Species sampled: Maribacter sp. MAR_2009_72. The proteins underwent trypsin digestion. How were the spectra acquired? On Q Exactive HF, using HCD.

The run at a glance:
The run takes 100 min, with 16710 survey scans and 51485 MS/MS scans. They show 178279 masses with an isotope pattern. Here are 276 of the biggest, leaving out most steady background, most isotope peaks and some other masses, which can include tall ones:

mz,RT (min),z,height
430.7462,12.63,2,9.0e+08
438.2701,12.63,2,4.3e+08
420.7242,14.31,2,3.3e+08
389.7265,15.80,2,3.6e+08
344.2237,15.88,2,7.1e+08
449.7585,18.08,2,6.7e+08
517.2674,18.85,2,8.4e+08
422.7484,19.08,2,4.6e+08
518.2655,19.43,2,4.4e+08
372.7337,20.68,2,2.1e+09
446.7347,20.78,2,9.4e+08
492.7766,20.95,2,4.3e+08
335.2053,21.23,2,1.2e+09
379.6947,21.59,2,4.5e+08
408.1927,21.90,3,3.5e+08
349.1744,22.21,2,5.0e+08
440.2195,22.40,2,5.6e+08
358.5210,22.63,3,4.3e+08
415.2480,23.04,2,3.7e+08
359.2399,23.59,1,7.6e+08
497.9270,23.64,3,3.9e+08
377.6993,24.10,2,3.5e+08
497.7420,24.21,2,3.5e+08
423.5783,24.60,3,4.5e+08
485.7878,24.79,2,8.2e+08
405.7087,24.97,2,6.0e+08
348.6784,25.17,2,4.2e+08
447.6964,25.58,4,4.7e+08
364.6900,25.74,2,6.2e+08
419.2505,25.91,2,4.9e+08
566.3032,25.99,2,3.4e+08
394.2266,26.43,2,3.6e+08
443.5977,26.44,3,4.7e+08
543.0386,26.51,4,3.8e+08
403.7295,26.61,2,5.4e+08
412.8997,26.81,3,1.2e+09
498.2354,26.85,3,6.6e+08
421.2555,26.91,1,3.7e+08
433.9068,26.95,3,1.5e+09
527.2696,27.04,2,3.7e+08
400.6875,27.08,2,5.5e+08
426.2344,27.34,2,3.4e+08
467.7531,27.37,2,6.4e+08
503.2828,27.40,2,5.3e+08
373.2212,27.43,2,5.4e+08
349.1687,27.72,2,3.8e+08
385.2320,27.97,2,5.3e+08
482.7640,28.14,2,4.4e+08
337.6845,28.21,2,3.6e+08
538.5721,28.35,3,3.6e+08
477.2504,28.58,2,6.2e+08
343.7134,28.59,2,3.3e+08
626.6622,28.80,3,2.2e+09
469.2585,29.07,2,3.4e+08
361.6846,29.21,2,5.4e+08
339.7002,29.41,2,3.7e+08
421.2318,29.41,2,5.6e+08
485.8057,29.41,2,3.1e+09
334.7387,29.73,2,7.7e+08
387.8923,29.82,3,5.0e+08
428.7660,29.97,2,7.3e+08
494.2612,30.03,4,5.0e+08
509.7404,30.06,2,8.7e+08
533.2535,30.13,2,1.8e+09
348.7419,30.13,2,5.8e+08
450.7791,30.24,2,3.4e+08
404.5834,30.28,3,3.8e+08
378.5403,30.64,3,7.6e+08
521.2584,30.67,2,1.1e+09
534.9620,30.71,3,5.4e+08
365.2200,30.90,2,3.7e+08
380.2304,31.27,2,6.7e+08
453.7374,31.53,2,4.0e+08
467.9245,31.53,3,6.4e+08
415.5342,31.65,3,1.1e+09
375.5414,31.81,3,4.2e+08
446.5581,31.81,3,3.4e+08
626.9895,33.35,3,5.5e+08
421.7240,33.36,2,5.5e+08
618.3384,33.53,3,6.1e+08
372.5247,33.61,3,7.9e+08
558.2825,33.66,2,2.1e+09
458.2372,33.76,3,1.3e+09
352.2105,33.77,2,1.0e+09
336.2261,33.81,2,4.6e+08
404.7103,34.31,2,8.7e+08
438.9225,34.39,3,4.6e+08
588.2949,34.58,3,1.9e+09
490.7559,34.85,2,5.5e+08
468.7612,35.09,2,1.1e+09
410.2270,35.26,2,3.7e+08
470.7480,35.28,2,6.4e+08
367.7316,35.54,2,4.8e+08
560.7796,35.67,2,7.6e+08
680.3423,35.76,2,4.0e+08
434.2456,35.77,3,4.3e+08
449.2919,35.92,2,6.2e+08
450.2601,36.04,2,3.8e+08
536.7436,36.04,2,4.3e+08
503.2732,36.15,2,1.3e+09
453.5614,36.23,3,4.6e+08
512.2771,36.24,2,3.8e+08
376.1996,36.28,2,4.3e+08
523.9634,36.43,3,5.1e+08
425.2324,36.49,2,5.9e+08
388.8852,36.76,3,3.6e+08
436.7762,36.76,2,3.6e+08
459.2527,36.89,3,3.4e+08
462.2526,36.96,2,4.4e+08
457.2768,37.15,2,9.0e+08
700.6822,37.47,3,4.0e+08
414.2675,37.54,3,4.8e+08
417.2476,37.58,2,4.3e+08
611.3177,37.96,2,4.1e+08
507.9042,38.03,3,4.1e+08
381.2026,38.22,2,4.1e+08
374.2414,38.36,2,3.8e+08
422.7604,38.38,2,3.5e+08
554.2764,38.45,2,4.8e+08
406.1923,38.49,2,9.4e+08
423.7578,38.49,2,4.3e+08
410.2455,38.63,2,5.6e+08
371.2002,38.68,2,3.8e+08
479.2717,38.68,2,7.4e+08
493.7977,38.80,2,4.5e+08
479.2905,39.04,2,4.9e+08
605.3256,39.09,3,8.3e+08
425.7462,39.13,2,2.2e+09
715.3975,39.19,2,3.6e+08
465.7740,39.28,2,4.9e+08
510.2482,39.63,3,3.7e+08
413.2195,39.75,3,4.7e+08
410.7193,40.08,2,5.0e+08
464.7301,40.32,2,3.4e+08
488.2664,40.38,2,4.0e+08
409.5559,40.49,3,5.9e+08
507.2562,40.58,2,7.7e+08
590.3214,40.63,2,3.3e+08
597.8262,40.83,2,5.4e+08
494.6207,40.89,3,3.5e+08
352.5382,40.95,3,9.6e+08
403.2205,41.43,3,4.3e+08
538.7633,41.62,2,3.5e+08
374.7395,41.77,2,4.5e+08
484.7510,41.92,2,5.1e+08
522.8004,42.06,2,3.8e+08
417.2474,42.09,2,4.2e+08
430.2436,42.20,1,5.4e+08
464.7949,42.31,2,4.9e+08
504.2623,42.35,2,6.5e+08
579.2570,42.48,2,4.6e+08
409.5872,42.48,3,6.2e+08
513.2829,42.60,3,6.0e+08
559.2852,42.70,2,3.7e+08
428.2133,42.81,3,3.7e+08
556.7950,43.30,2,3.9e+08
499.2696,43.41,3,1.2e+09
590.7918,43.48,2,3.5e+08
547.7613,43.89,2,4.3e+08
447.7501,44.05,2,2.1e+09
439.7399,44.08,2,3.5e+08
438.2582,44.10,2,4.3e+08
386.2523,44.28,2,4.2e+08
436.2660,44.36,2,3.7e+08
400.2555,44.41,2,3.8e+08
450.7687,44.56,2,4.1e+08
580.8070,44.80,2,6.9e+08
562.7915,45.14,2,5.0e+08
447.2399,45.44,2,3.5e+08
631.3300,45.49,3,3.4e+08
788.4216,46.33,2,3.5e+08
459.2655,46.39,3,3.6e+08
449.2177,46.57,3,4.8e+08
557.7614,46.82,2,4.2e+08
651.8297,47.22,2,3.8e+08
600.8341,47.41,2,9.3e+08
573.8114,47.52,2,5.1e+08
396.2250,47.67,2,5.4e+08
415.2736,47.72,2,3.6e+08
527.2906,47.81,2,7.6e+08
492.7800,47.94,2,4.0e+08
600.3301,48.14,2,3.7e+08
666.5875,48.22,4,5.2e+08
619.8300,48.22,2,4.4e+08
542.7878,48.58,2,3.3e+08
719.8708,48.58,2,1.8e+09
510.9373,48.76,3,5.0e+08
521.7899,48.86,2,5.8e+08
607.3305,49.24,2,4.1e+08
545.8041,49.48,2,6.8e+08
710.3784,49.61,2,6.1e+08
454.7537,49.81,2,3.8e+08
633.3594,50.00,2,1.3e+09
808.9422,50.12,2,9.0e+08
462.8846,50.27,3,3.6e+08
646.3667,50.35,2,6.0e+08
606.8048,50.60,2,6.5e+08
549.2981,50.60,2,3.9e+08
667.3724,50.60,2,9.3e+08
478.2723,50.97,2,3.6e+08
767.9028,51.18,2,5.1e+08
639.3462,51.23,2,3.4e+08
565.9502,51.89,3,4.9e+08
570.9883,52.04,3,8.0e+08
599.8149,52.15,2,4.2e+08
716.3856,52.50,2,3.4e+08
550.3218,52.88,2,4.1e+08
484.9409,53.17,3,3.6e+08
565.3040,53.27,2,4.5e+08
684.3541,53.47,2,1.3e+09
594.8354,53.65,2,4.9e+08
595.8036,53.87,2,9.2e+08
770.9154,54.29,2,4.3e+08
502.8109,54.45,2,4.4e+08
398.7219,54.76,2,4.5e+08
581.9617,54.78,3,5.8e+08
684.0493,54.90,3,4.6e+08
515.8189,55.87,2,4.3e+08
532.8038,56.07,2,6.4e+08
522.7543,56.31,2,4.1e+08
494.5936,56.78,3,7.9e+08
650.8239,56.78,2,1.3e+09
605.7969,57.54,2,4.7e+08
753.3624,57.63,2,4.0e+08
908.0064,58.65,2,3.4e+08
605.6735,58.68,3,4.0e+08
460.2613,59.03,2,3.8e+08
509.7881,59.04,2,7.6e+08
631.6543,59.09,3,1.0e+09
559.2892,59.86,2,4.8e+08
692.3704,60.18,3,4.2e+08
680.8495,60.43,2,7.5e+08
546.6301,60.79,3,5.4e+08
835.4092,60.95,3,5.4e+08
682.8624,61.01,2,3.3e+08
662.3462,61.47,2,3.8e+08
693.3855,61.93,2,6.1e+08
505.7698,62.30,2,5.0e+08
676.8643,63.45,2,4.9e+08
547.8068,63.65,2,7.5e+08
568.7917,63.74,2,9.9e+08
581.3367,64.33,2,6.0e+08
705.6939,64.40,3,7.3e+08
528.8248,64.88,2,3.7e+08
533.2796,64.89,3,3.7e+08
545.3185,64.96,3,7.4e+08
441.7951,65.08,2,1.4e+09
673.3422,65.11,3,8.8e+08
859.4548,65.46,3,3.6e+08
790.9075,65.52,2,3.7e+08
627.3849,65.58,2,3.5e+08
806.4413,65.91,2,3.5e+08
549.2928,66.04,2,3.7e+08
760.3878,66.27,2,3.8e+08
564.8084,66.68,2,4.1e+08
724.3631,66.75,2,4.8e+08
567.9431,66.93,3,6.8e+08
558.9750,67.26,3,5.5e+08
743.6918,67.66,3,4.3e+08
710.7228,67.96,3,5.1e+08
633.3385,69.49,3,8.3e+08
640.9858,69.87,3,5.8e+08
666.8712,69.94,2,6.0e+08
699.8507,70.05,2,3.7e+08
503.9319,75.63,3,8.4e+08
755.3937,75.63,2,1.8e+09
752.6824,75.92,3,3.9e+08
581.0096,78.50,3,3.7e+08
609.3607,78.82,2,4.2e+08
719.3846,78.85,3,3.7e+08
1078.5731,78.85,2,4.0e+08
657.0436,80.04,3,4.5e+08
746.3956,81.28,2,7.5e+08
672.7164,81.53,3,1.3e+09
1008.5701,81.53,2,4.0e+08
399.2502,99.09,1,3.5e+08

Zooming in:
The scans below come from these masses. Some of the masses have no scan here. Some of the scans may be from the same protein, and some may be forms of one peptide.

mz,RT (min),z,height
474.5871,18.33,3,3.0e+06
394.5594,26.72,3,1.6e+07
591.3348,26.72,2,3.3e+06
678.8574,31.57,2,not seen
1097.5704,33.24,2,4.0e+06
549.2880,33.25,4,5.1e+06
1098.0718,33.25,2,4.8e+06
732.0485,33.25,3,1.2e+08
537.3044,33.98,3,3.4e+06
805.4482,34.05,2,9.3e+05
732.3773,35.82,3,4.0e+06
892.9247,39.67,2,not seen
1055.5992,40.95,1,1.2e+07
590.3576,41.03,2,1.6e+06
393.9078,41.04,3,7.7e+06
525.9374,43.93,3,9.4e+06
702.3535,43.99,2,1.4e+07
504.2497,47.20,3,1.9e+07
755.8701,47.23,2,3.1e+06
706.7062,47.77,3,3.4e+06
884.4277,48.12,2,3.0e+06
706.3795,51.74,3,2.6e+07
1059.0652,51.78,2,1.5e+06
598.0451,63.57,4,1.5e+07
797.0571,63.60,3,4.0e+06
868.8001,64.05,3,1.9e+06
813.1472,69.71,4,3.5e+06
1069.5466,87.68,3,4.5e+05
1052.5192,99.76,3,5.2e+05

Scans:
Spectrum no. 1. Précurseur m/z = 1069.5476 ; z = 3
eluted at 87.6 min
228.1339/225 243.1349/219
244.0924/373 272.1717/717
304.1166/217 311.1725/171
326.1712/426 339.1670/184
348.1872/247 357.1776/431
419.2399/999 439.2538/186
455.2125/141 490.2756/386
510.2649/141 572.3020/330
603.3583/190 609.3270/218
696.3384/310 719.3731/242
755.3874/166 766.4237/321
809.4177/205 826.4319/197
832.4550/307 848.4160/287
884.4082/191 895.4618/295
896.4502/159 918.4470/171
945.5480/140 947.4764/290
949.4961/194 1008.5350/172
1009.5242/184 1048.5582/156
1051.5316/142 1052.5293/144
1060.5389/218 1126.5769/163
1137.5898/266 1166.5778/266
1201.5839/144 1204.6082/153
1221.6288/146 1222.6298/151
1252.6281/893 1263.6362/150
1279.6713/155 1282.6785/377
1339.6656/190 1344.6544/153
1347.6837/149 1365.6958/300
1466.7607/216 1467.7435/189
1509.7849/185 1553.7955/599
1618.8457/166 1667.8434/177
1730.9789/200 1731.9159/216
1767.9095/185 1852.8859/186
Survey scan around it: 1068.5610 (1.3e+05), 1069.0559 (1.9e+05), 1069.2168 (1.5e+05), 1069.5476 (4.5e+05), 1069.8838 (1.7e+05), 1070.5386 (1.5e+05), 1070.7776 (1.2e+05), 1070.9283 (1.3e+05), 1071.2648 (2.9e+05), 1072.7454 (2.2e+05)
Proposed peptides: {"ENILGVEAPLWSETISTIDELEYLAFPR via the M+1 peak": "very high, 99%"}
Matched peaks: 272.1717 is y2; 419.2399 is y3; 490.2756 is y4; 603.3583 is y5; 766.4237 is y6; 895.4618 is y7; 1008.5350 is y8; 1137.5898 is y9; 1252.6281 is y10; 1365.6958 is y11; 1466.7607 is y12; 1553.7955 is y13; 1767.9095 is y15; 244.0924 is b2; 357.1776 is b3; 755.3874 is b7; 826.4319 is b8; 1222.6298 is b11; 1347.6837 is y11-H2O; 339.1670 is b3-H2O; 510.2649 is b5-NH3; 609.3270 is b6-NH3; 809.4177 is b8-NH3; 228.1339 is int NI; 243.1349 is int EL

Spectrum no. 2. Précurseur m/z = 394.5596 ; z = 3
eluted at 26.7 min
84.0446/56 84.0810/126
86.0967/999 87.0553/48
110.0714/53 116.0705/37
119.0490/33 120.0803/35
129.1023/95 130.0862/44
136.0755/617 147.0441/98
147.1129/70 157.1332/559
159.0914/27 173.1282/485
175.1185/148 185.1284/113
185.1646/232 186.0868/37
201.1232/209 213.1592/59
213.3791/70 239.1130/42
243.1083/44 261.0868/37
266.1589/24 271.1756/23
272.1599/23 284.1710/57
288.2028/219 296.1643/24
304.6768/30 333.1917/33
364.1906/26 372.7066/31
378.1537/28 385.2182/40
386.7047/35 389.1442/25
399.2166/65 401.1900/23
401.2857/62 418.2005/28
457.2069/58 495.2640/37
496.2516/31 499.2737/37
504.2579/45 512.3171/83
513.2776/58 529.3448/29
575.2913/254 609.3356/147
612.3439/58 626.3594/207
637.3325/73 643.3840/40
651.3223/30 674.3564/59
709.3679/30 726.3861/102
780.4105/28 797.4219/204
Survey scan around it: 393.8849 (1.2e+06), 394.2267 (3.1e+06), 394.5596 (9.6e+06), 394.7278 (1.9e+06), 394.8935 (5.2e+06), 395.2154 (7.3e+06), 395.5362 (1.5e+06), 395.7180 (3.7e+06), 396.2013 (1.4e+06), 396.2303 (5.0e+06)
Proposed peptides: {"AISLANVQTHK": "very high, 99%"}
Matched peaks: 147.1129 is y1; 284.1710 is y2; 385.2182 is y3; 513.2776 is y4; 612.3439 is y5; 726.3861 is y6; 797.4219 is y7; 399.2166 is y7^2; 499.2737 is y9^2; 185.1284 is b2; 272.1599 is b3; 129.1023 is y1-H2O; 130.0862 is y1-NH3; 266.1589 is y2-H2O; 495.2640 is y4-H2O; 496.2516 is y4-NH3; 709.3679 is y6-NH3; 157.1332 is a2; 84.0446 is Imm-Q-NH3; 84.0810 is Imm-K-NH3; 86.0967 is Imm-L/I; 87.0553 is Imm-N; 110.0714 is Imm-H

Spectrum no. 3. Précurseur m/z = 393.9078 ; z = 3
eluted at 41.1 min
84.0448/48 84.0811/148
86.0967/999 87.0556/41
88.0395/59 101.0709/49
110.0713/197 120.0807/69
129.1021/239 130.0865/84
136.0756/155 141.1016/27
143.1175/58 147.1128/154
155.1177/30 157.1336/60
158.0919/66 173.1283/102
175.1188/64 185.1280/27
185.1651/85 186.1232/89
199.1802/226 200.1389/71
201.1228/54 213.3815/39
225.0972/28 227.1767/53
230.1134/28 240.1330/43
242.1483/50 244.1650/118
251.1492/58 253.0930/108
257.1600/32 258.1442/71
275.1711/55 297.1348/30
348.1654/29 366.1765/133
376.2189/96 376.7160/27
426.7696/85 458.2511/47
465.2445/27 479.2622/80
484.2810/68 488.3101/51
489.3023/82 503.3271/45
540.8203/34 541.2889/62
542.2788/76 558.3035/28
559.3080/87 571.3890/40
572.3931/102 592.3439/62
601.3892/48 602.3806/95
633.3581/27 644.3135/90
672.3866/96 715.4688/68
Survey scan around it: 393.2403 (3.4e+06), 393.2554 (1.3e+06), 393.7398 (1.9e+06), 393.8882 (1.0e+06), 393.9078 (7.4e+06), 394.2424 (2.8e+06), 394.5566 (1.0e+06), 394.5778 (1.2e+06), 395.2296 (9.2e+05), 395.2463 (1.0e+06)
Proposed peptides: {"VLDHLIITQK": "very high, 99%"}
Matched peaks: 147.1128 is y1; 275.1711 is y2; 376.2189 is y3; 489.3023 is y4; 602.3806 is y5; 715.4688 is y6; 426.7696 is y7^2; 484.2810 is y8^2; 540.8203 is y9^2; 465.2445 is b4; 129.1021 is y1-H2O; 130.0865 is y1-NH3; 257.1600 is y2-H2O; 258.1442 is y2-NH3; 185.1651 is a2; 366.1765 is int LDH; 479.2622 is int LDHL; 84.0448 is Imm-Q-NH3; 84.0811 is Imm-K-NH3; 86.0967 is Imm-L/I; 88.0395 is Imm-D; 101.0709 is Imm-Q; 110.0713 is Imm-H

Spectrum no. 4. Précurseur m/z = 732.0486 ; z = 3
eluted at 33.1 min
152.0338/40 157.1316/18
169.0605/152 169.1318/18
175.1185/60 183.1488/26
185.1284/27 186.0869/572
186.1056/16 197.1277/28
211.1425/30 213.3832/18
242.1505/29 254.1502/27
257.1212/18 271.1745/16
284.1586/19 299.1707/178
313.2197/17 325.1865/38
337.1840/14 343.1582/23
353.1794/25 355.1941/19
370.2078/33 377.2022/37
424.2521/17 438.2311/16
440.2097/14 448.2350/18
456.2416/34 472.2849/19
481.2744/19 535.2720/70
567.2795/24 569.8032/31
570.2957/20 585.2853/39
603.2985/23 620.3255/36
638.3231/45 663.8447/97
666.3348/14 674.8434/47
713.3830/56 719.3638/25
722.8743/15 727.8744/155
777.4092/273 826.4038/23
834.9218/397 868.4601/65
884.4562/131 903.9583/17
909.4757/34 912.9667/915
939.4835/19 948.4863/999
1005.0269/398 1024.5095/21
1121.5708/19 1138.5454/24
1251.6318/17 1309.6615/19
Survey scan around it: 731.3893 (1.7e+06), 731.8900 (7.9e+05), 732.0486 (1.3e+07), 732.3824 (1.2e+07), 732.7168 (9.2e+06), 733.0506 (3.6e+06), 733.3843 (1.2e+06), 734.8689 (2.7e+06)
Proposed peptides: {"GQIAGVDVQSTGGRPGQNPTVR": "very high, 99%"}
Matched peaks: 175.1185 is y1; 472.2849 is y4; 569.8032 is y11^2; 620.3255 is y12^2; 727.8744 is y14^2; 777.4092 is y15^2; 834.9218 is y16^2; 884.4562 is y17^2; 912.9667 is y18^2; 948.4863 is y19^2; 1005.0269 is y20^2; 186.0869 is b2; 299.1707 is b3; 370.2078 is b4; 663.8447 is b14^2; 377.2022 is y7-H2O^2; 1121.5708 is y11-NH3; 719.3638 is y14-NH3^2; 826.4038 is y16-NH3^2; 903.9583 is y18-H2O^2; 939.4835 is y19-H2O^2; 169.0605 is b2-NH3; 353.1794 is b4-NH3; 271.1745 is a3; 157.1316 is int IA-CO; 185.1284 is int IA; 242.1505 is int QI; 343.1582 is int DVQ

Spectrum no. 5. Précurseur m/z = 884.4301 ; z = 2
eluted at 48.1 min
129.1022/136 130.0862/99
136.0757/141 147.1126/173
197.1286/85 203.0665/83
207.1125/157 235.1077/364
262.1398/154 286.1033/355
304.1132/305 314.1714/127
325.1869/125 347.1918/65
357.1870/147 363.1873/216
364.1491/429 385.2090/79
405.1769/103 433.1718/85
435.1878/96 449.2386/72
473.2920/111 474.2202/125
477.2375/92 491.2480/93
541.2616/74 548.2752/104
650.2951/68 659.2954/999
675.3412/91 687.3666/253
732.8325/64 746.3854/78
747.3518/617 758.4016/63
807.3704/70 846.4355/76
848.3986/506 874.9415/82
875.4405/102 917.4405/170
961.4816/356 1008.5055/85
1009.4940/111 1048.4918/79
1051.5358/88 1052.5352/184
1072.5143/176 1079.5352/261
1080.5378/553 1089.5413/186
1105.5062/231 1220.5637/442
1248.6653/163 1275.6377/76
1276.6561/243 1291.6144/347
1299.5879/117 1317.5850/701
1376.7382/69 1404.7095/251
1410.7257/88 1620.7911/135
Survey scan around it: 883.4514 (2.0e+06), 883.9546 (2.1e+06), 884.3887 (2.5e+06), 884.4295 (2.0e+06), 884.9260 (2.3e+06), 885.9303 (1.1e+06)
Proposed peptides: {"YAEIAMQITPSSEAEK": "very high, 99%"}
Matched peaks: 147.1126 is y1; 347.1918 is y3; 650.2951 is y6; 747.3518 is y7; 848.3986 is y8; 961.4816 is y9; 1089.5413 is y10; 1291.6144 is y12; 1404.7095 is y13; 235.1077 is b2; 364.1491 is b3; 477.2375 is b4; 548.2752 is b5; 807.3704 is b7; 129.1022 is y1-H2O; 130.0862 is y1-NH3; 1072.5143 is y10-NH3; 207.1125 is a2; 449.2386 is a4; 286.1033 is int SSE-H2O; 304.1132 is int SSE; 314.1714 is int AEI; 385.2090 is int AEIA; 136.0757 is Imm-Y
Probable co-eluting peptide: AERPFIMYAPVQTDK/2 at m/z 883.45, with 262.1398 is y2; 357.1870 is b3; 363.1873 is y3; 491.2480 is y4; 687.3666 is y6; 758.4016 is y7; 1079.5352 is b9

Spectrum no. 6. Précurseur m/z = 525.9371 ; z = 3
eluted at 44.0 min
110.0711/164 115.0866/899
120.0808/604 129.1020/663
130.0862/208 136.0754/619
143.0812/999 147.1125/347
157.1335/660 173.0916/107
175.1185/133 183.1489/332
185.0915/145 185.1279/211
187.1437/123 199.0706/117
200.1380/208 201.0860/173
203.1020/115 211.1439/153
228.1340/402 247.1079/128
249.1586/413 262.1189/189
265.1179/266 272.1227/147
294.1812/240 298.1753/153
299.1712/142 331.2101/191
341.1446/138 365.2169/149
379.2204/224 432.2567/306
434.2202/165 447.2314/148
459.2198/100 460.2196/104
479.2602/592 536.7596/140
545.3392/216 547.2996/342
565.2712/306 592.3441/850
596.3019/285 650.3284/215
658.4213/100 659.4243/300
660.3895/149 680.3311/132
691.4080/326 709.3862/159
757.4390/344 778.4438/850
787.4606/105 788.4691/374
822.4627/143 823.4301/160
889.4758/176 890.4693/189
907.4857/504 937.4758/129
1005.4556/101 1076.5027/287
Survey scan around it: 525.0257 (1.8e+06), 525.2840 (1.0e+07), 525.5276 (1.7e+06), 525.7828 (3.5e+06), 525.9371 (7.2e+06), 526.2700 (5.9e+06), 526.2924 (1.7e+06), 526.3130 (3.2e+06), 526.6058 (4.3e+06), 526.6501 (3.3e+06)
Proposed peptides: {"YIGIGPSAHSFDGVR": "moderate, 80%"}
Matched peaks: 175.1185 is y1; 331.2101 is y3; 680.3311 is y6; 536.7596 is y10^2; 565.2712 is y11^2; 650.3284 is y13^2; 249.1586 is a2; 110.0711 is Imm-H; 120.0808 is Imm-F; 136.0754 is Imm-Y

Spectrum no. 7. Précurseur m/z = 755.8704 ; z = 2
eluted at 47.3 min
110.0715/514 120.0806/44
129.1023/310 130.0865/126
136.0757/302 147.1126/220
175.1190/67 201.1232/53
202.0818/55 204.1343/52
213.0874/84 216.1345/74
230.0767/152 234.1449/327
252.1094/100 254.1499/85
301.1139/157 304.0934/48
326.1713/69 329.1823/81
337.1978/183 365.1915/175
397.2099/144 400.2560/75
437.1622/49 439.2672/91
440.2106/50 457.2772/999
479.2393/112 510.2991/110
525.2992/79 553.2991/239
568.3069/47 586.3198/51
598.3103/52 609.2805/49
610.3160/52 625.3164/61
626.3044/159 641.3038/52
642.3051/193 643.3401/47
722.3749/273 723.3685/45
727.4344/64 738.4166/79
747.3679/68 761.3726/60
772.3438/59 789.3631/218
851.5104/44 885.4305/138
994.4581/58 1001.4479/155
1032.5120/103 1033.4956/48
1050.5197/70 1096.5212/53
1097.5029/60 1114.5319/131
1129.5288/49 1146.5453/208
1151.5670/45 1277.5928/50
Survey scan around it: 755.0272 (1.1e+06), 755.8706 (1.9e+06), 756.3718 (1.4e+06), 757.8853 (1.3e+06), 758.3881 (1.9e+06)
Proposed peptides: {"GGLHNFYPDLYSK": "very high, 99%"}
Matched peaks: 147.1126 is y1; 234.1449 is y2; 397.2099 is y3; 510.2991 is y4; 625.3164 is y5; 722.3749 is y6; 885.4305 is y7; 1032.5120 is y8; 1146.5453 is y9; 642.3051 is y10^2; 365.1915 is b4; 479.2393 is b5; 626.3044 is b6; 789.3631 is b7; 1001.4479 is b9; 1114.5319 is b10; 1277.5928 is b11; 129.1023 is y1-H2O; 130.0865 is y1-NH3; 216.1345 is y2-H2O; 1129.5288 is y9-NH3; 609.2805 is b6-NH3; 772.3438 is b7-NH3; 1096.5212 is b10-H2O; 1097.5029 is b10-NH3; 337.1978 is a4; 598.3103 is a6; 761.3726 is a7; 747.3679 is parent-NH3^2; 213.0874 is int PD; 252.1094 is int HN; 326.1713 is int PDL; 110.0715 is Imm-H; 120.0806 is Imm-F; 136.0757 is Imm-Y

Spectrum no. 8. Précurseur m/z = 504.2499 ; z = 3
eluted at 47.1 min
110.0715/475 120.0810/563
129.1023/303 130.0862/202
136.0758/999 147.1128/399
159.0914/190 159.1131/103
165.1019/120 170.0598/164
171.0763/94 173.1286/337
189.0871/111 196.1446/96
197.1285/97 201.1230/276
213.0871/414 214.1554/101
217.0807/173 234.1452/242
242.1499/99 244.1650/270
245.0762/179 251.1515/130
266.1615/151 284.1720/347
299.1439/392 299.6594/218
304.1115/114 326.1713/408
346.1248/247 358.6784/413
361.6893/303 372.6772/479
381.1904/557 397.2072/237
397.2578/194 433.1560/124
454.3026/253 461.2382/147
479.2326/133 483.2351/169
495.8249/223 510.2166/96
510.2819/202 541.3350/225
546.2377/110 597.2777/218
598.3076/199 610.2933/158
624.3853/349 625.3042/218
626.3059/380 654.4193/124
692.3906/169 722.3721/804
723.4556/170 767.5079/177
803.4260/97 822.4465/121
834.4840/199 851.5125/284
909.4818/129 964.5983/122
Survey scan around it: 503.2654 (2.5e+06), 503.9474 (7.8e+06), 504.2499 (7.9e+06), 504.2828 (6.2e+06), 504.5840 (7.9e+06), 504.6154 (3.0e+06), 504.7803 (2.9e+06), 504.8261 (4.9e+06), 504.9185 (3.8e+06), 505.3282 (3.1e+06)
The same neutral mass as scan 7, at another charge and at about the same time. The peaks in common include that scan's b5, b6, y1, y2, y3 and y6.
Proposed peptides: {"GGLHNFYPDLYSK": "very high, 99%"}
Matched peaks: 147.1128 is y1; 234.1452 is y2; 397.2072 is y3; 722.3721 is y6; 361.6893 is y6^2; 479.2326 is b5; 626.3059 is b6; 129.1023 is y1-H2O; 130.0862 is y1-NH3; 598.3076 is a6; 326.1713 is int PDL; 110.0715 is Imm-H; 120.0810 is Imm-F; 136.0758 is Imm-Y

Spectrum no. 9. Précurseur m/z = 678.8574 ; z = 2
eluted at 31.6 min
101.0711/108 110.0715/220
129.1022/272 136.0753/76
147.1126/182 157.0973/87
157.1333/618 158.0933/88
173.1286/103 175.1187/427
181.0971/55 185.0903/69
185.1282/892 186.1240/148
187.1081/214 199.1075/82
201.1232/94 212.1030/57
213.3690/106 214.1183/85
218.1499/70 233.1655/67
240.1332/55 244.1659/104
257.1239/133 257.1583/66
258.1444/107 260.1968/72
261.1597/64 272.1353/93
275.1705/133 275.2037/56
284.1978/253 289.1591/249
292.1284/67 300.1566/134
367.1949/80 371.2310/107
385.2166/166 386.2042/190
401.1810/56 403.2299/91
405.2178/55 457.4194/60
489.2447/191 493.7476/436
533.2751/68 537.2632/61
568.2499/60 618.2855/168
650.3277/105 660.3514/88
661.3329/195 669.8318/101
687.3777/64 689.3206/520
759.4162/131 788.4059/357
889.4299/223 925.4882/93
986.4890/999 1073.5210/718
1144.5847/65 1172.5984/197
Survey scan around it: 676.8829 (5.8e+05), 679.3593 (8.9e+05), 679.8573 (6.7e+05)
Proposed peptides: {"AIVSPTVAEGQER": "very high, 99%"}
Matched peaks: 175.1187 is y1; 489.2447 is y4; 618.2855 is y5; 689.3206 is y6; 889.4299 is y8; 986.4890 is y9; 493.7476 is y9^2; 1073.5210 is y10; 537.2632 is y10^2; 1172.5984 is y11; 185.1282 is b2; 284.1978 is b3; 371.2310 is b4; 925.4882 is b10; 158.0933 is y1-NH3; 157.1333 is a2; 157.0973 is int SP-CO; 173.1286 is int TV-CO; 181.0971 is int PT-H2O; 185.0903 is int SP; 187.1081 is int VS; 199.1075 is int PT; 201.1232 is int TV; 300.1566 is int VAE; 101.0711 is Imm-Q

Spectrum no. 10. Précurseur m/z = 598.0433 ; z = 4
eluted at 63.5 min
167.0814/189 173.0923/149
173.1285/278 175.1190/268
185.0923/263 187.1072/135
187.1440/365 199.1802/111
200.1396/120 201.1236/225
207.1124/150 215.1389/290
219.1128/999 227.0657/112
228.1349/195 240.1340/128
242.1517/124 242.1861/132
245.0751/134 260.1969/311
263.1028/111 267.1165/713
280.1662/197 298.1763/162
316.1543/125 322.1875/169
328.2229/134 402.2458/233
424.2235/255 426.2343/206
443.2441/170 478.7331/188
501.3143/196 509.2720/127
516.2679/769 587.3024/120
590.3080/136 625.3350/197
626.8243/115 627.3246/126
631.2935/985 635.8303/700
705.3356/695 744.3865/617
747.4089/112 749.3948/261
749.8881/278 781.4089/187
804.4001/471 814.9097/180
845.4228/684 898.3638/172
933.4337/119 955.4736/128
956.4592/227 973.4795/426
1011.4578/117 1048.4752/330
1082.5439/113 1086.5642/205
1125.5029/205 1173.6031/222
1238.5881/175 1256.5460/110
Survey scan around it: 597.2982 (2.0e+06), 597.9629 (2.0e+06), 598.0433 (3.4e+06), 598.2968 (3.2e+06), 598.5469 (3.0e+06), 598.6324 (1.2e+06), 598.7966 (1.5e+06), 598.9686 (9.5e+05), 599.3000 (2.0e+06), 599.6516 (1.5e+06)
Proposed peptides: {"KQWFDVEDAPSLQTIN[Deamidated]GHFR": "very high, 99%"}
Matched peaks: 175.1190 is y1; 322.1875 is y2; 516.2679 is y4; 631.2935 is y5; 316.1543 is y5^2; 744.3865 is y6; 845.4228 is y7; 973.4795 is y8; 1086.5642 is y9; 1173.6031 is y10; 587.3024 is y10^2; 635.8303 is y11^2; 424.2235 is y11^3; 443.2441 is b3; 590.3080 is b4; 705.3356 is b5; 804.4001 is b6; 1048.4752 is b8; 955.4736 is y8-H2O; 956.4592 is y8-NH3; 478.7331 is y8-NH3^2; 626.8243 is y11-H2O^2; 627.3246 is y11-NH3^2; 240.1340 is b2-NH3; 167.0814 is int PS-H2O; 173.1285 is int SL-CO; 185.0923 is int PS; 187.1440 is int TI-CO; 201.1236 is int SL; 215.1389 is int TI; 227.0657 is int ED-H2O; 242.1517 is int LQ; 245.0751 is int ED; 263.1028 is int FD; 280.1662 is int PSL-H2O; 298.1763 is int PSL; 426.2343 is int PSLQ

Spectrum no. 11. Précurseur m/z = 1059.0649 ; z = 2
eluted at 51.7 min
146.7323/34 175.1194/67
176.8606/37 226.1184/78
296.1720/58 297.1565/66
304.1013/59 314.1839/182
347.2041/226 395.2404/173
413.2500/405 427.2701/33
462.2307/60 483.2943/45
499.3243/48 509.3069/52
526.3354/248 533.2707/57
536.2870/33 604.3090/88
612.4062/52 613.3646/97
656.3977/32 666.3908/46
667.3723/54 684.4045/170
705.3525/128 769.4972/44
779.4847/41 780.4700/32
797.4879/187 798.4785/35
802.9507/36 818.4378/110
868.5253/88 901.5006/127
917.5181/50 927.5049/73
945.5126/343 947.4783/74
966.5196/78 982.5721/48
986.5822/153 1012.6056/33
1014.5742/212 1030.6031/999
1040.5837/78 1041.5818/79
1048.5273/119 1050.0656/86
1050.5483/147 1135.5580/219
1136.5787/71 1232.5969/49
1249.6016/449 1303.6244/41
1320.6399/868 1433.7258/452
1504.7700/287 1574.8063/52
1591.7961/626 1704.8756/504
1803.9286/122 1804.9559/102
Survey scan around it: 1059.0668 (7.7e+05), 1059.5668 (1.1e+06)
Proposed peptides: {"ANKVLSAIANSTELTAADATR": "very high, 99%"}
Matched peaks: 175.1194 is y1; 347.2041 is y3; 462.2307 is y4; 533.2707 is y5; 604.3090 is y6; 705.3525 is y7; 818.4378 is y8; 947.4783 is y9; 1048.5273 is y10; 1135.5580 is y11; 1249.6016 is y12; 1320.6399 is y13; 1433.7258 is y14; 1504.7700 is y15; 1591.7961 is y16; 1704.8756 is y17; 966.5196 is y19^2; 314.1839 is b3; 413.2500 is b4; 526.3354 is b5; 613.3646 is b6; 684.4045 is b7; 797.4879 is b8; 868.5253 is b9; 982.5721 is b10; 1303.6244 is y13-NH3; 296.1720 is b3-H2O; 297.1565 is b3-NH3; 395.2404 is b4-H2O; 509.3069 is b5-NH3; 666.3908 is b7-H2O; 667.3723 is b7-NH3; 779.4847 is b8-H2O; 769.4972 is a8; 1050.0656 is parent-H2O^2; 1050.5483 is parent-NH3^2

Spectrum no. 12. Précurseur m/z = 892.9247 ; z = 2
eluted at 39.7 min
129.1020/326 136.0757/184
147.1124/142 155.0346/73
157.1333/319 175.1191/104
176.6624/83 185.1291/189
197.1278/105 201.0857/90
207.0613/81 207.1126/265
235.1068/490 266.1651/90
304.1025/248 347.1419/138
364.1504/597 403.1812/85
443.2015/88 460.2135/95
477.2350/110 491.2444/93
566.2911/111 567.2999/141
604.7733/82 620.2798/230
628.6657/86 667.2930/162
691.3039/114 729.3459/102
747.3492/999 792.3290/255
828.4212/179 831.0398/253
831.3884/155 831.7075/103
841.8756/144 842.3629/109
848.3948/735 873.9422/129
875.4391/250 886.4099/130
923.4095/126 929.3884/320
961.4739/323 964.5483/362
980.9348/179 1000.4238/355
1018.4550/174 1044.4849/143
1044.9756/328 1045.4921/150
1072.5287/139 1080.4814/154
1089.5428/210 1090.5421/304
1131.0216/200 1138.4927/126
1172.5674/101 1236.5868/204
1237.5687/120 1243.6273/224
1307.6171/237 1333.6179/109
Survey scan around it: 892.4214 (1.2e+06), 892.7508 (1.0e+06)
Proposed peptides: {"YAEIAM[Oxidation]QITPSSEAEK via the M+1 peak": "very high, 99%"}
Matched peaks: 147.1124 is y1; 747.3492 is y7; 848.3948 is y8; 961.4739 is y9; 1089.5428 is y10; 1236.5868 is y11; 1307.6171 is y12; 235.1068 is b2; 364.1504 is b3; 477.2350 is b4; 129.1020 is y1-H2O; 729.3459 is y7-H2O; 1072.5287 is y10-NH3; 207.1126 is a2; 136.0757 is Imm-Y; 1090.5421 is y10 13C

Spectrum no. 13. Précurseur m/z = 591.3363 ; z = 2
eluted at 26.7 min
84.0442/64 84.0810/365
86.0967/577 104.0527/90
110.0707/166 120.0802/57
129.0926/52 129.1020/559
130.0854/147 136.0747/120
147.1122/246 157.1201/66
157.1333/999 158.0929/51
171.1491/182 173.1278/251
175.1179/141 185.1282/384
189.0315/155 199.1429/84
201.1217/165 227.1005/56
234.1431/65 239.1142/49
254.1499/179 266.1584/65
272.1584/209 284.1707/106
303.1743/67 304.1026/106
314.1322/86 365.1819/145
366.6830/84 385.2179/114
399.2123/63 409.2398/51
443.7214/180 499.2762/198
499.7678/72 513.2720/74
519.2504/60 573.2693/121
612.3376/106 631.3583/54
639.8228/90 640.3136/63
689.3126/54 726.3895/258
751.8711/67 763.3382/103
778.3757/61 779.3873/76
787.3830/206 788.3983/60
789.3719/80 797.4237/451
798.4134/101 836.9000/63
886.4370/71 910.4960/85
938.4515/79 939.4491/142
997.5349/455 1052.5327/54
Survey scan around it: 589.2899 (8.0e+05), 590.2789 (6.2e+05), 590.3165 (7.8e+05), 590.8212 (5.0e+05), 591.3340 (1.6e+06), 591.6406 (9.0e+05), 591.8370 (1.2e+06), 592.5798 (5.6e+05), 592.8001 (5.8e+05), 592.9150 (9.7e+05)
The same neutral mass as scan 2, in a different charge state and at about the same time. Shared peaks include scan 2's y2, y3, y4, y5, y6, y7, y7^2 and y9^2.
Proposed peptides: {"AISLANVQTHK": "very high, 99%"}
Matched peaks: 147.1122 is y1; 284.1707 is y2; 385.2179 is y3; 513.2720 is y4; 612.3376 is y5; 726.3895 is y6; 797.4237 is y7; 399.2123 is y7^2; 910.4960 is y8; 997.5349 is y9; 499.2762 is y9^2; 185.1282 is b2; 272.1584 is b3; 129.1020 is y1-H2O; 130.0854 is y1-NH3; 266.1584 is y2-H2O; 254.1499 is b3-H2O; 157.1333 is a2; 173.1278 is int IS-CO; 201.1217 is int IS; 239.1142 is int TH; 84.0442 is Imm-Q-NH3; 84.0810 is Imm-K-NH3; 86.0967 is Imm-L/I; 110.0707 is Imm-H

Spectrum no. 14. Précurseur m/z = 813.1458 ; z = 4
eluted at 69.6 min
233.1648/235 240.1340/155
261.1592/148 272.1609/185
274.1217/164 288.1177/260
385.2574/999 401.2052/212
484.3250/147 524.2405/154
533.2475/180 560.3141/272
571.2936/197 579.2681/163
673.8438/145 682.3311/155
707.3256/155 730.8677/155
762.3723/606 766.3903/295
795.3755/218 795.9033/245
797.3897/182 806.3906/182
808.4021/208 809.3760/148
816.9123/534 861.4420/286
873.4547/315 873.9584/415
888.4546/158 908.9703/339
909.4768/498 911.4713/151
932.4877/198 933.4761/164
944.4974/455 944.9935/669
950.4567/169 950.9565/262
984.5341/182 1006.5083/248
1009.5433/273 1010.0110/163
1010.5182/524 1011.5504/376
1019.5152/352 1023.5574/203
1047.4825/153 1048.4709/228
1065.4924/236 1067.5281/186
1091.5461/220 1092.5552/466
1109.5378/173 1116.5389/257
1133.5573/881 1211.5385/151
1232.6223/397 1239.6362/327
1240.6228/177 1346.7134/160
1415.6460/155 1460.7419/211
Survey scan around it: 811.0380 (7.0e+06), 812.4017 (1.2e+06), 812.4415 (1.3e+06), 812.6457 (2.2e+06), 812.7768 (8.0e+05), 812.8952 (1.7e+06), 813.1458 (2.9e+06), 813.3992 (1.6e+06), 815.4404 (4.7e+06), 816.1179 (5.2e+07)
Proposed peptides: {"QKYTGETEQYMAALTADLVNSAVSDNGNKK via the M+3 peak": "very high, 98%"}
Matched peaks: 560.3141 is y5; 762.3723 is y7; 861.4420 is y8; 932.4877 is y9; 1019.5152 is y10; 1133.5573 is y11; 1232.6223 is y12; 1460.7419 is y14; 730.8677 is y14^2; 766.3903 is y15^2; 816.9123 is y16^2; 873.4547 is y17^2; 908.9703 is y18^2; 944.4974 is y19^2; 1010.0110 is y20^2; 1091.5461 is y21^2; 707.3256 is b6; 1065.4924 is b9; 533.2475 is b9^2; 1116.5389 is y11-NH3; 808.4021 is y16-NH3^2; 240.1340 is b2-NH3; 1047.4825 is b9-H2O; 1048.4709 is b9-NH3; 524.2405 is b9-H2O^2; 1211.5385 is b10-NH3; 274.1217 is int MAA; 288.1177 is int TGE; 401.2052 is int LTAD; 873.9584 is y17^2 13C; 909.4768 is y18^2 13C; 944.9935 is y19^2 13C; 1010.5182 is y20^2 13C

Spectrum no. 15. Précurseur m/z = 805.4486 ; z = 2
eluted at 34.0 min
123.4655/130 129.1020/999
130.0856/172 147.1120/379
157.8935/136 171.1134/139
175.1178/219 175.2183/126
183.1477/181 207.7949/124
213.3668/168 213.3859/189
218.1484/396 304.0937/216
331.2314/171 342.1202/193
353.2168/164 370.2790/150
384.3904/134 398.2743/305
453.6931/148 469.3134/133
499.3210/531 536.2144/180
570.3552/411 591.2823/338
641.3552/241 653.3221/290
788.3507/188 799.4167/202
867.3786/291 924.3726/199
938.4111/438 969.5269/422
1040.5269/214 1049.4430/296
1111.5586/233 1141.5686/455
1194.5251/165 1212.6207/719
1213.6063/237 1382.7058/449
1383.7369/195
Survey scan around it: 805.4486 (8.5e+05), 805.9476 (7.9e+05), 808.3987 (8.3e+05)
Proposed peptides: {"KVAVAGDGINDAPALAK": "very high, 99%"}
Matched peaks: 147.1120 is y1; 218.1484 is y2; 331.2314 is y3; 499.3210 is y5; 570.3552 is y6; 799.4167 is y8; 969.5269 is y10; 1141.5686 is y12; 1212.6207 is y13; 1382.7058 is y15; 398.2743 is b4; 469.3134 is b5; 641.3552 is b7; 1040.5269 is b11; 1111.5586 is b12; 129.1020 is y1-H2O; 130.0856 is y1-NH3; 370.2790 is a4; 353.2168 is int APAL

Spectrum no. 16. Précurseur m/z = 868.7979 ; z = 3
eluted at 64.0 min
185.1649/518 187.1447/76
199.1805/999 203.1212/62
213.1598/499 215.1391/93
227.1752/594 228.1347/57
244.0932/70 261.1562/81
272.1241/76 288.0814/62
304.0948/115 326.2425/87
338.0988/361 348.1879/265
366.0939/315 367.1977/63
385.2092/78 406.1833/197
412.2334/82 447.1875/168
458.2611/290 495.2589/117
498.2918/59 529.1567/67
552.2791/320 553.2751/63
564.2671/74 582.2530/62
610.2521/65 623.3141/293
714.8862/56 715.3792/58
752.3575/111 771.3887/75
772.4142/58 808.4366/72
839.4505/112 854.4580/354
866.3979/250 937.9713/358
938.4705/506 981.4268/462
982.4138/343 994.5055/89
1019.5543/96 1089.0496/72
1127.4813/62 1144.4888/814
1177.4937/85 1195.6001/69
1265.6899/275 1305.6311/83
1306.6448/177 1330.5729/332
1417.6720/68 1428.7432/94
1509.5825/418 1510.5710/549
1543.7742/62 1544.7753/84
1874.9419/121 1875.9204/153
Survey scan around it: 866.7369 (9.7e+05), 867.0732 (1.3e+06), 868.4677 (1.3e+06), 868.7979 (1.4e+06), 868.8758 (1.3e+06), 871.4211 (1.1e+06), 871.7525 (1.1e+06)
Proposed peptides: unidentified

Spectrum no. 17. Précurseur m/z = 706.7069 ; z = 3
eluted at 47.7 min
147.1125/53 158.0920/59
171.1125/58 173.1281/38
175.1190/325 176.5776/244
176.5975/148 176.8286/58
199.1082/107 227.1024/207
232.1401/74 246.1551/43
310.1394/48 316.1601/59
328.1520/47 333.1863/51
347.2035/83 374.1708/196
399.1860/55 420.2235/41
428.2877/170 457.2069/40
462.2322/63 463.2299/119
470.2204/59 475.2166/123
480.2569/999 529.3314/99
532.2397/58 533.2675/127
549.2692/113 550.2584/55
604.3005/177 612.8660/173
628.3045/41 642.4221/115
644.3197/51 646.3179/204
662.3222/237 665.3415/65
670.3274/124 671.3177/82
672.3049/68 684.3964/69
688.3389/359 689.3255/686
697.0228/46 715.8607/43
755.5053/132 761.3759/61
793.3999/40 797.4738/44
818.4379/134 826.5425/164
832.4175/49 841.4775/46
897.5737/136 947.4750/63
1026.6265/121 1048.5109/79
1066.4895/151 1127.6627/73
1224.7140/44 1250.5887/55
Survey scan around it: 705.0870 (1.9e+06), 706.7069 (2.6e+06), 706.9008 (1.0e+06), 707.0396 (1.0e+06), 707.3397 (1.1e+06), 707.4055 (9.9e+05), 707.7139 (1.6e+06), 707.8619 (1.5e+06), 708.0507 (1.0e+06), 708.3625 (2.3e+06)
Relative to scan 11, this peptide measures about 0.98 Da heavier. The peaks in common include that scan's y1, y3, y4, y5, y6, y8, y9 and y10. Moved by the same mass: that scan's y12 to 1250.5887.
Proposed peptides: {"ANKVLSAIAN[Deamidated]STELTAADATR": "high, 85%"}
Matched peaks: 175.1190 is y1; 347.2035 is y3; 462.2322 is y4; 533.2675 is y5; 604.3005 is y6; 818.4379 is y8; 947.4750 is y9; 1048.5109 is y10; 1250.5887 is y12; 684.3964 is b7; 797.4738 is b8; 688.3389 is y7-NH3; 158.0920 is a2; 428.2877 is int KVLS

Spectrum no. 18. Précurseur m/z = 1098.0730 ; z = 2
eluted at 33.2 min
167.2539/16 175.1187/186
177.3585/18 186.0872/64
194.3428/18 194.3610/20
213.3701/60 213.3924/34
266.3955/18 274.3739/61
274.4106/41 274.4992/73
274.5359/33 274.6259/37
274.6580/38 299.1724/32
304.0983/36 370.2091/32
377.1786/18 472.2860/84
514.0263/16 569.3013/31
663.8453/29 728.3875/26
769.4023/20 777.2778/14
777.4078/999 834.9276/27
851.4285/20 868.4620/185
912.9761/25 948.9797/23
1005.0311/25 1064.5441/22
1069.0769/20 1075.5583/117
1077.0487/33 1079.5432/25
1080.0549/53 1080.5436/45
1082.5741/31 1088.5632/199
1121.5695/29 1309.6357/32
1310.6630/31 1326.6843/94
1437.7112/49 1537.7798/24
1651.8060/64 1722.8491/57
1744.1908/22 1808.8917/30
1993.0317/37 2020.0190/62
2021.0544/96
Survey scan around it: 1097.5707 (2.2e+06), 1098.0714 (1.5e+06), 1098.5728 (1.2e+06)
Proposed peptides: {"GQIAGVDVQSTGGRPGQNPTVR via the M+1 peak": "high, 90%"}
Matched peaks: 175.1187 is y1; 472.2860 is y4; 777.4078 is y15^2; 834.9276 is y16^2; 912.9761 is y18^2; 1005.0311 is y20^2; 1069.0769 is y21^2; 186.0872 is b2; 299.1724 is b3; 370.2091 is b4; 868.4620 is b9; 1326.6843 is b14; 663.8453 is b14^2; 1722.8491 is b18; 2020.0190 is b21; 569.3013 is y5-NH3; 1064.5441 is y10-NH3; 1121.5695 is y11-NH3; 1437.7112 is y14-NH3; 1651.8060 is y16-NH3; 851.4285 is b9-NH3; 1309.6357 is b14-NH3; 1088.5632 is parent-H2O^2

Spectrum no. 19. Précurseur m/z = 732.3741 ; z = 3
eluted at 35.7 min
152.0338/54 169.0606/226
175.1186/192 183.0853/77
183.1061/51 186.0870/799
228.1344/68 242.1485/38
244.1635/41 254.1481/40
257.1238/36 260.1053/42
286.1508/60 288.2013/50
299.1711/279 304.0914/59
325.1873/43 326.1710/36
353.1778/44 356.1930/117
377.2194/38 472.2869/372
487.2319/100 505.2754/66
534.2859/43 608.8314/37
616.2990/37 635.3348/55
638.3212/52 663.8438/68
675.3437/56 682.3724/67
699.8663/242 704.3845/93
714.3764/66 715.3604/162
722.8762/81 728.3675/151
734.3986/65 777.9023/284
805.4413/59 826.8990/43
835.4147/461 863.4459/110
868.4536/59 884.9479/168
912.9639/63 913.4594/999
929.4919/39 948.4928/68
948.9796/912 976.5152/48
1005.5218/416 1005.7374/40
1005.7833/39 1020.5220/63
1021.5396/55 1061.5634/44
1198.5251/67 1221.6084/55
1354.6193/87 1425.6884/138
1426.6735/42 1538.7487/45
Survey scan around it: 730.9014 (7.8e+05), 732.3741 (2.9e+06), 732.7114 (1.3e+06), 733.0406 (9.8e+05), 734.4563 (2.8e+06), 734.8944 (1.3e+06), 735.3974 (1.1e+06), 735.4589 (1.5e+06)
Relative to scan 4, this peptide measures about 0.98 Da heavier. The peaks in common include scan 4's b2, b3, y1 and y4. Shifted by that mass, divided by the ion's charge: that scan's y14^2 to 728.3675, y15^2 to 777.9023, y16^2 to 835.4147, y17^2 to 884.9479, y18^2 to 913.4594.
Proposed peptides: {"GQIAGVDVQ[Deamidated]STGGRPGQNPTVR": "high, 85%", "GQIAGVDVQSTGGRPGQN[Deamidated]PTVR": "very low, 10%"}
Localization is not certain.
Matched peaks under the best match: 175.1186 is y1; 472.2869 is y4; 868.4536 is y8; 663.8438 is y13^2; 728.3675 is y14^2; 777.9023 is y15^2; 835.4147 is y16^2; 884.9479 is y17^2; 913.4594 is y18^2; 948.9796 is y19^2; 1005.5218 is y20^2; 186.0870 is b2; 299.1711 is b3; 228.1344 is y4-NH3^2; 826.8990 is y16-NH3^2; 169.0606 is b2-NH3; 353.1778 is b4-NH3; 242.1485 is int QI

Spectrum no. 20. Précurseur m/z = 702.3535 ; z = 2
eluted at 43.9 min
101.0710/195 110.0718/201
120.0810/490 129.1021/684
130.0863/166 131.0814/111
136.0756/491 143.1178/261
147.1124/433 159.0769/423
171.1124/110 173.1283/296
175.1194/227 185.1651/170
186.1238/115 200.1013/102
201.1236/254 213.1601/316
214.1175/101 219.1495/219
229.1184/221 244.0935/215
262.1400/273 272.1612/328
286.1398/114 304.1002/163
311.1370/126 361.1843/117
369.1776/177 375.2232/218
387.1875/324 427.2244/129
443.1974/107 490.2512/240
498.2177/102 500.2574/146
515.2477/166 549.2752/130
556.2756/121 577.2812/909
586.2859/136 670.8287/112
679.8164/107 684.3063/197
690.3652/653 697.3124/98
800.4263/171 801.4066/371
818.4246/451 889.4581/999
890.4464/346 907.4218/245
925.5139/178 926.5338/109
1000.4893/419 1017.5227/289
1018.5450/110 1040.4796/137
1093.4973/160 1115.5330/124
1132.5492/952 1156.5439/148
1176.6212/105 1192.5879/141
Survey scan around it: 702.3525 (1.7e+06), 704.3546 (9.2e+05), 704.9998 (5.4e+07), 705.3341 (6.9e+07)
Proposed peptides: {"TGIDQAQISDLDK": "very high, 99%"}
Matched peaks: 147.1124 is y1; 262.1400 is y2; 375.2232 is y3; 490.2512 is y4; 577.2812 is y5; 690.3652 is y6; 818.4246 is y7; 889.4581 is y8; 1017.5227 is y9; 1132.5492 is y10; 159.0769 is b2; 272.1612 is b3; 387.1875 is b4; 515.2477 is b5; 586.2859 is b6; 129.1021 is y1-H2O; 130.0863 is y1-NH3; 800.4263 is y7-H2O; 801.4066 is y7-NH3; 1000.4893 is y9-NH3; 500.2574 is y9-H2O^2; 1115.5330 is y10-NH3; 369.1776 is b4-H2O; 498.2177 is b5-NH3; 697.3124 is b7-NH3; 131.0814 is a2; 143.1178 is int GI-CO; 171.1124 is int GI; 173.1283 is int IS-CO; 200.1013 is int QA; 201.1236 is int IS; 229.1184 is int ID; 244.0935 is int DQ; 286.1398 is int GID; 101.0710 is Imm-Q

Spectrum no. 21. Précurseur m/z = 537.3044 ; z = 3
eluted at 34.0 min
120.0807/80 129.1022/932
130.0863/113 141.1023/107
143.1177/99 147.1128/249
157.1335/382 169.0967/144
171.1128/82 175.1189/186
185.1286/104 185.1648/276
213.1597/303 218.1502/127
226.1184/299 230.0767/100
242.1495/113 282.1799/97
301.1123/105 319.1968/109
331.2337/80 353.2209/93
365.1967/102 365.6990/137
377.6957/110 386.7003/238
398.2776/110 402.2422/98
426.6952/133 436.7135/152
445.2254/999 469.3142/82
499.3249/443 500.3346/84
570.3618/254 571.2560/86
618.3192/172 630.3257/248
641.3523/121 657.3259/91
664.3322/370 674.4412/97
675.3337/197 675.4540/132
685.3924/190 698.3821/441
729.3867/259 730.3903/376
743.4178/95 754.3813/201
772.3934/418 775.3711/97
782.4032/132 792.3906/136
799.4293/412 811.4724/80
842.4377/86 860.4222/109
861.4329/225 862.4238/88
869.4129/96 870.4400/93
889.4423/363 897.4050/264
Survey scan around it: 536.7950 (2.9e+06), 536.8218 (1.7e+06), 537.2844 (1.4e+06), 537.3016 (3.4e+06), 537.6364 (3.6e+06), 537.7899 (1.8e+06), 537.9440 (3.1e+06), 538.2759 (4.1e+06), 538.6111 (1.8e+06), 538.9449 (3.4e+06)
The same neutral mass as scan 15, at another charge and at about the same time. Shared peaks include scan 15's b4, b5, y1, y2, y3, y5, y6 and y8.
Proposed peptides: {"KVAVAGDGINDAPALAK": "very high, 99%"}
Matched peaks: 147.1128 is y1; 218.1502 is y2; 331.2337 is y3; 499.3249 is y5; 570.3618 is y6; 685.3924 is y7; 799.4293 is y8; 398.2776 is b4; 469.3142 is b5; 698.3821 is b8; 811.4724 is b9; 129.1022 is y1-H2O; 130.0863 is y1-NH3; 782.4032 is y8-NH3; 282.1799 is b3-NH3; 141.1023 is b3-H2O^2; 230.0767 is int GDG; 242.1495 is int AVA; 301.1123 is int NDA; 353.2209 is int APAL

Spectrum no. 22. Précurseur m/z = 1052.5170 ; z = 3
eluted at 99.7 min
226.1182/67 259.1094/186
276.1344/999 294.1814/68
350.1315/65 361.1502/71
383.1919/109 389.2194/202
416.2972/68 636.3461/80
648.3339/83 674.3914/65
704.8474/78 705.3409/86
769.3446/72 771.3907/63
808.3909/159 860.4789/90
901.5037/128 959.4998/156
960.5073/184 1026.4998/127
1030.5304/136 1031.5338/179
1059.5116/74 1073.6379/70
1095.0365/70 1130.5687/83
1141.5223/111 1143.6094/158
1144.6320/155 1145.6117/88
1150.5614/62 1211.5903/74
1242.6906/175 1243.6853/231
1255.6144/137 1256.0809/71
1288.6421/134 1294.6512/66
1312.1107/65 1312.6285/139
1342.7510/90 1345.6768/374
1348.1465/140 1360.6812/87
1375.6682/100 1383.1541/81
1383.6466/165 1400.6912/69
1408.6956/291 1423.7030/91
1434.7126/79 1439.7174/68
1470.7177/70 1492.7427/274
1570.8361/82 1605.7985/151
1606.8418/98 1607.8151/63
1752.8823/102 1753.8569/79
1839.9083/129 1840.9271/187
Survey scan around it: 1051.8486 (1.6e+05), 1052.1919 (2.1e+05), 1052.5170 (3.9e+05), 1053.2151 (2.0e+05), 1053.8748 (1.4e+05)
Proposed peptides: {"FQIAANSSFANYSFLFGGTNDNLEELKR via the M+2 peak": "moderate, 75%", "FQIAANSSFAN[Deamidated]YSFLFGGTNDNLEELKR via the M+1 peak": "very low, 15%", "FQIAAN[Deamidated]SSFANYSFLFGGTNDNLEELKR via the M+1 peak": "very low, 5%"}
Either deamidation, or the instrument picked a heavier isotope.
Matched peaks under the best match: 416.2972 is y3; 674.3914 is y5; 901.5037 is y7; 1130.5687 is y9; 1288.6421 is y11; 1345.6768 is y12; 1492.7427 is y13; 1605.7985 is y14; 1752.8823 is y15; 1839.9083 is y16; 1211.5903 is y21^2; 1312.1107 is y23^2; 1383.1541 is y25^2; 1439.7174 is y26^2; 276.1344 is b2; 389.2194 is b3; 259.1094 is b2-NH3; 1383.6466 is b13-H2O; 1840.9271 is y16 13C

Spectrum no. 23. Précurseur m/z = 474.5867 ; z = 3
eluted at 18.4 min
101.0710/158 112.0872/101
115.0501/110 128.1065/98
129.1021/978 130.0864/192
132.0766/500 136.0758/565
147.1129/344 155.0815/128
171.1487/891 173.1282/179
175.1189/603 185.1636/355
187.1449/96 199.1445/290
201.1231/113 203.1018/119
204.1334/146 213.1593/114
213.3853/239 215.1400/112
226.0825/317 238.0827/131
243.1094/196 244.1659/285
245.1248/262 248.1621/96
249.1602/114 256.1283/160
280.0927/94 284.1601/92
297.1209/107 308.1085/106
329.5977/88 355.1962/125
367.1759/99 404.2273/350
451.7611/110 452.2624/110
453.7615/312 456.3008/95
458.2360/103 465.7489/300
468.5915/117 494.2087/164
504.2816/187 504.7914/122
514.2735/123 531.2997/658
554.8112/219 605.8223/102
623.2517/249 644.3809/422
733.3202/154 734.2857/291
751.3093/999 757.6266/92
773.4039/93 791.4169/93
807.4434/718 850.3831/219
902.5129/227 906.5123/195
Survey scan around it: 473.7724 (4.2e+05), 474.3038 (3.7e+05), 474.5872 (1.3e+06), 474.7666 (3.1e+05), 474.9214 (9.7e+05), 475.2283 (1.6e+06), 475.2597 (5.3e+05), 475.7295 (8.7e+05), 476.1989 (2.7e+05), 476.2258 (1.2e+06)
Proposed peptides: {"NQATTVYINNRK": "very high, 99%"}
Matched peaks: 147.1129 is y1; 531.2997 is y4; 644.3809 is y5; 807.4434 is y6; 404.2273 is y6^2; 906.5123 is y7; 453.7615 is y7^2; 504.2816 is y8^2; 554.8112 is y9^2; 243.1094 is b2; 129.1021 is y1-H2O; 130.0864 is y1-NH3; 514.2735 is y4-NH3; 226.0825 is b2-NH3; 297.1209 is b3-NH3; 468.5915 is parent-H2O^3; 101.0710 is Imm-Q; 112.0872 is Imm-R-NH3; 136.0758 is Imm-Y

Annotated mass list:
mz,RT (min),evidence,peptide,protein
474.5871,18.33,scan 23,NQATTVYINNRK,-
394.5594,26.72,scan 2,AISLANVQTHK,-
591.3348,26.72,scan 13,AISLANVQTHK,-
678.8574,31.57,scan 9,AIVSPTVAEGQER,-
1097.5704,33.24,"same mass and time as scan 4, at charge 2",GQIAGVDVQSTGGRPGQNPTVR,-
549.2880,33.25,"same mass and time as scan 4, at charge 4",GQIAGVDVQSTGGRPGQNPTVR,-
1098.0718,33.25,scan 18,GQIAGVDVQSTGGRPGQNPTVR via the M+1 peak,-
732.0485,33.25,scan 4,GQIAGVDVQSTGGRPGQNPTVR,-
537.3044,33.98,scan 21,KVAVAGDGINDAPALAK,-
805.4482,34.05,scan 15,KVAVAGDGINDAPALAK,-
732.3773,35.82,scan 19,GQIAGVDVQ[Deamidated]STGGRPGQNPTVR (site uncertain),-
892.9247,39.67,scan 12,YAEIAM[Oxidation]QITPSSEAEK via the M+1 peak,-
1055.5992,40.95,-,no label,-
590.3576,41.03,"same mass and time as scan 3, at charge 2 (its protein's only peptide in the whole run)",VLDHLIITQK,DNA repair protein RadC (A0ABY0UR70) (rests on one peptide)
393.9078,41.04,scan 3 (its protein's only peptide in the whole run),VLDHLIITQK,DNA repair protein RadC (A0ABY0UR70) (rests on one peptide)
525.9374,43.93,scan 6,YIGIGPSAHSFDGVR (uncertain),-
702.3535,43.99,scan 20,TGIDQAQISDLDK,-
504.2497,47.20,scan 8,GGLHNFYPDLYSK,-
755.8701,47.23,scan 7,GGLHNFYPDLYSK,-
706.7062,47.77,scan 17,ANKVLSAIAN[Deamidated]STELTAADATR,-
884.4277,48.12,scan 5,YAEIAMQITPSSEAEK,-
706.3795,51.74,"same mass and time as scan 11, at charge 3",ANKVLSAIANSTELTAADATR,-
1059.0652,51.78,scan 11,ANKVLSAIANSTELTAADATR,-
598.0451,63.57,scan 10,KQWFDVEDAPSLQTIN[Deamidated]GHFR,-
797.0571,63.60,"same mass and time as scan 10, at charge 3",KQWFDVEDAPSLQTIN[Deamidated]GHFR,-
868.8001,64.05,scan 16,no label,-
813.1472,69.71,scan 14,QKYTGETEQYMAALTADLVNSAVSDNGNKK via the M+3 peak,-
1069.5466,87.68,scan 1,ENILGVEAPLWSETISTIDELEYLAFPR via the M+1 peak,-
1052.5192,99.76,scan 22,FQIAANSSFANYSFLFGGTNDNLEELKR via the M+2 peak (uncertain),-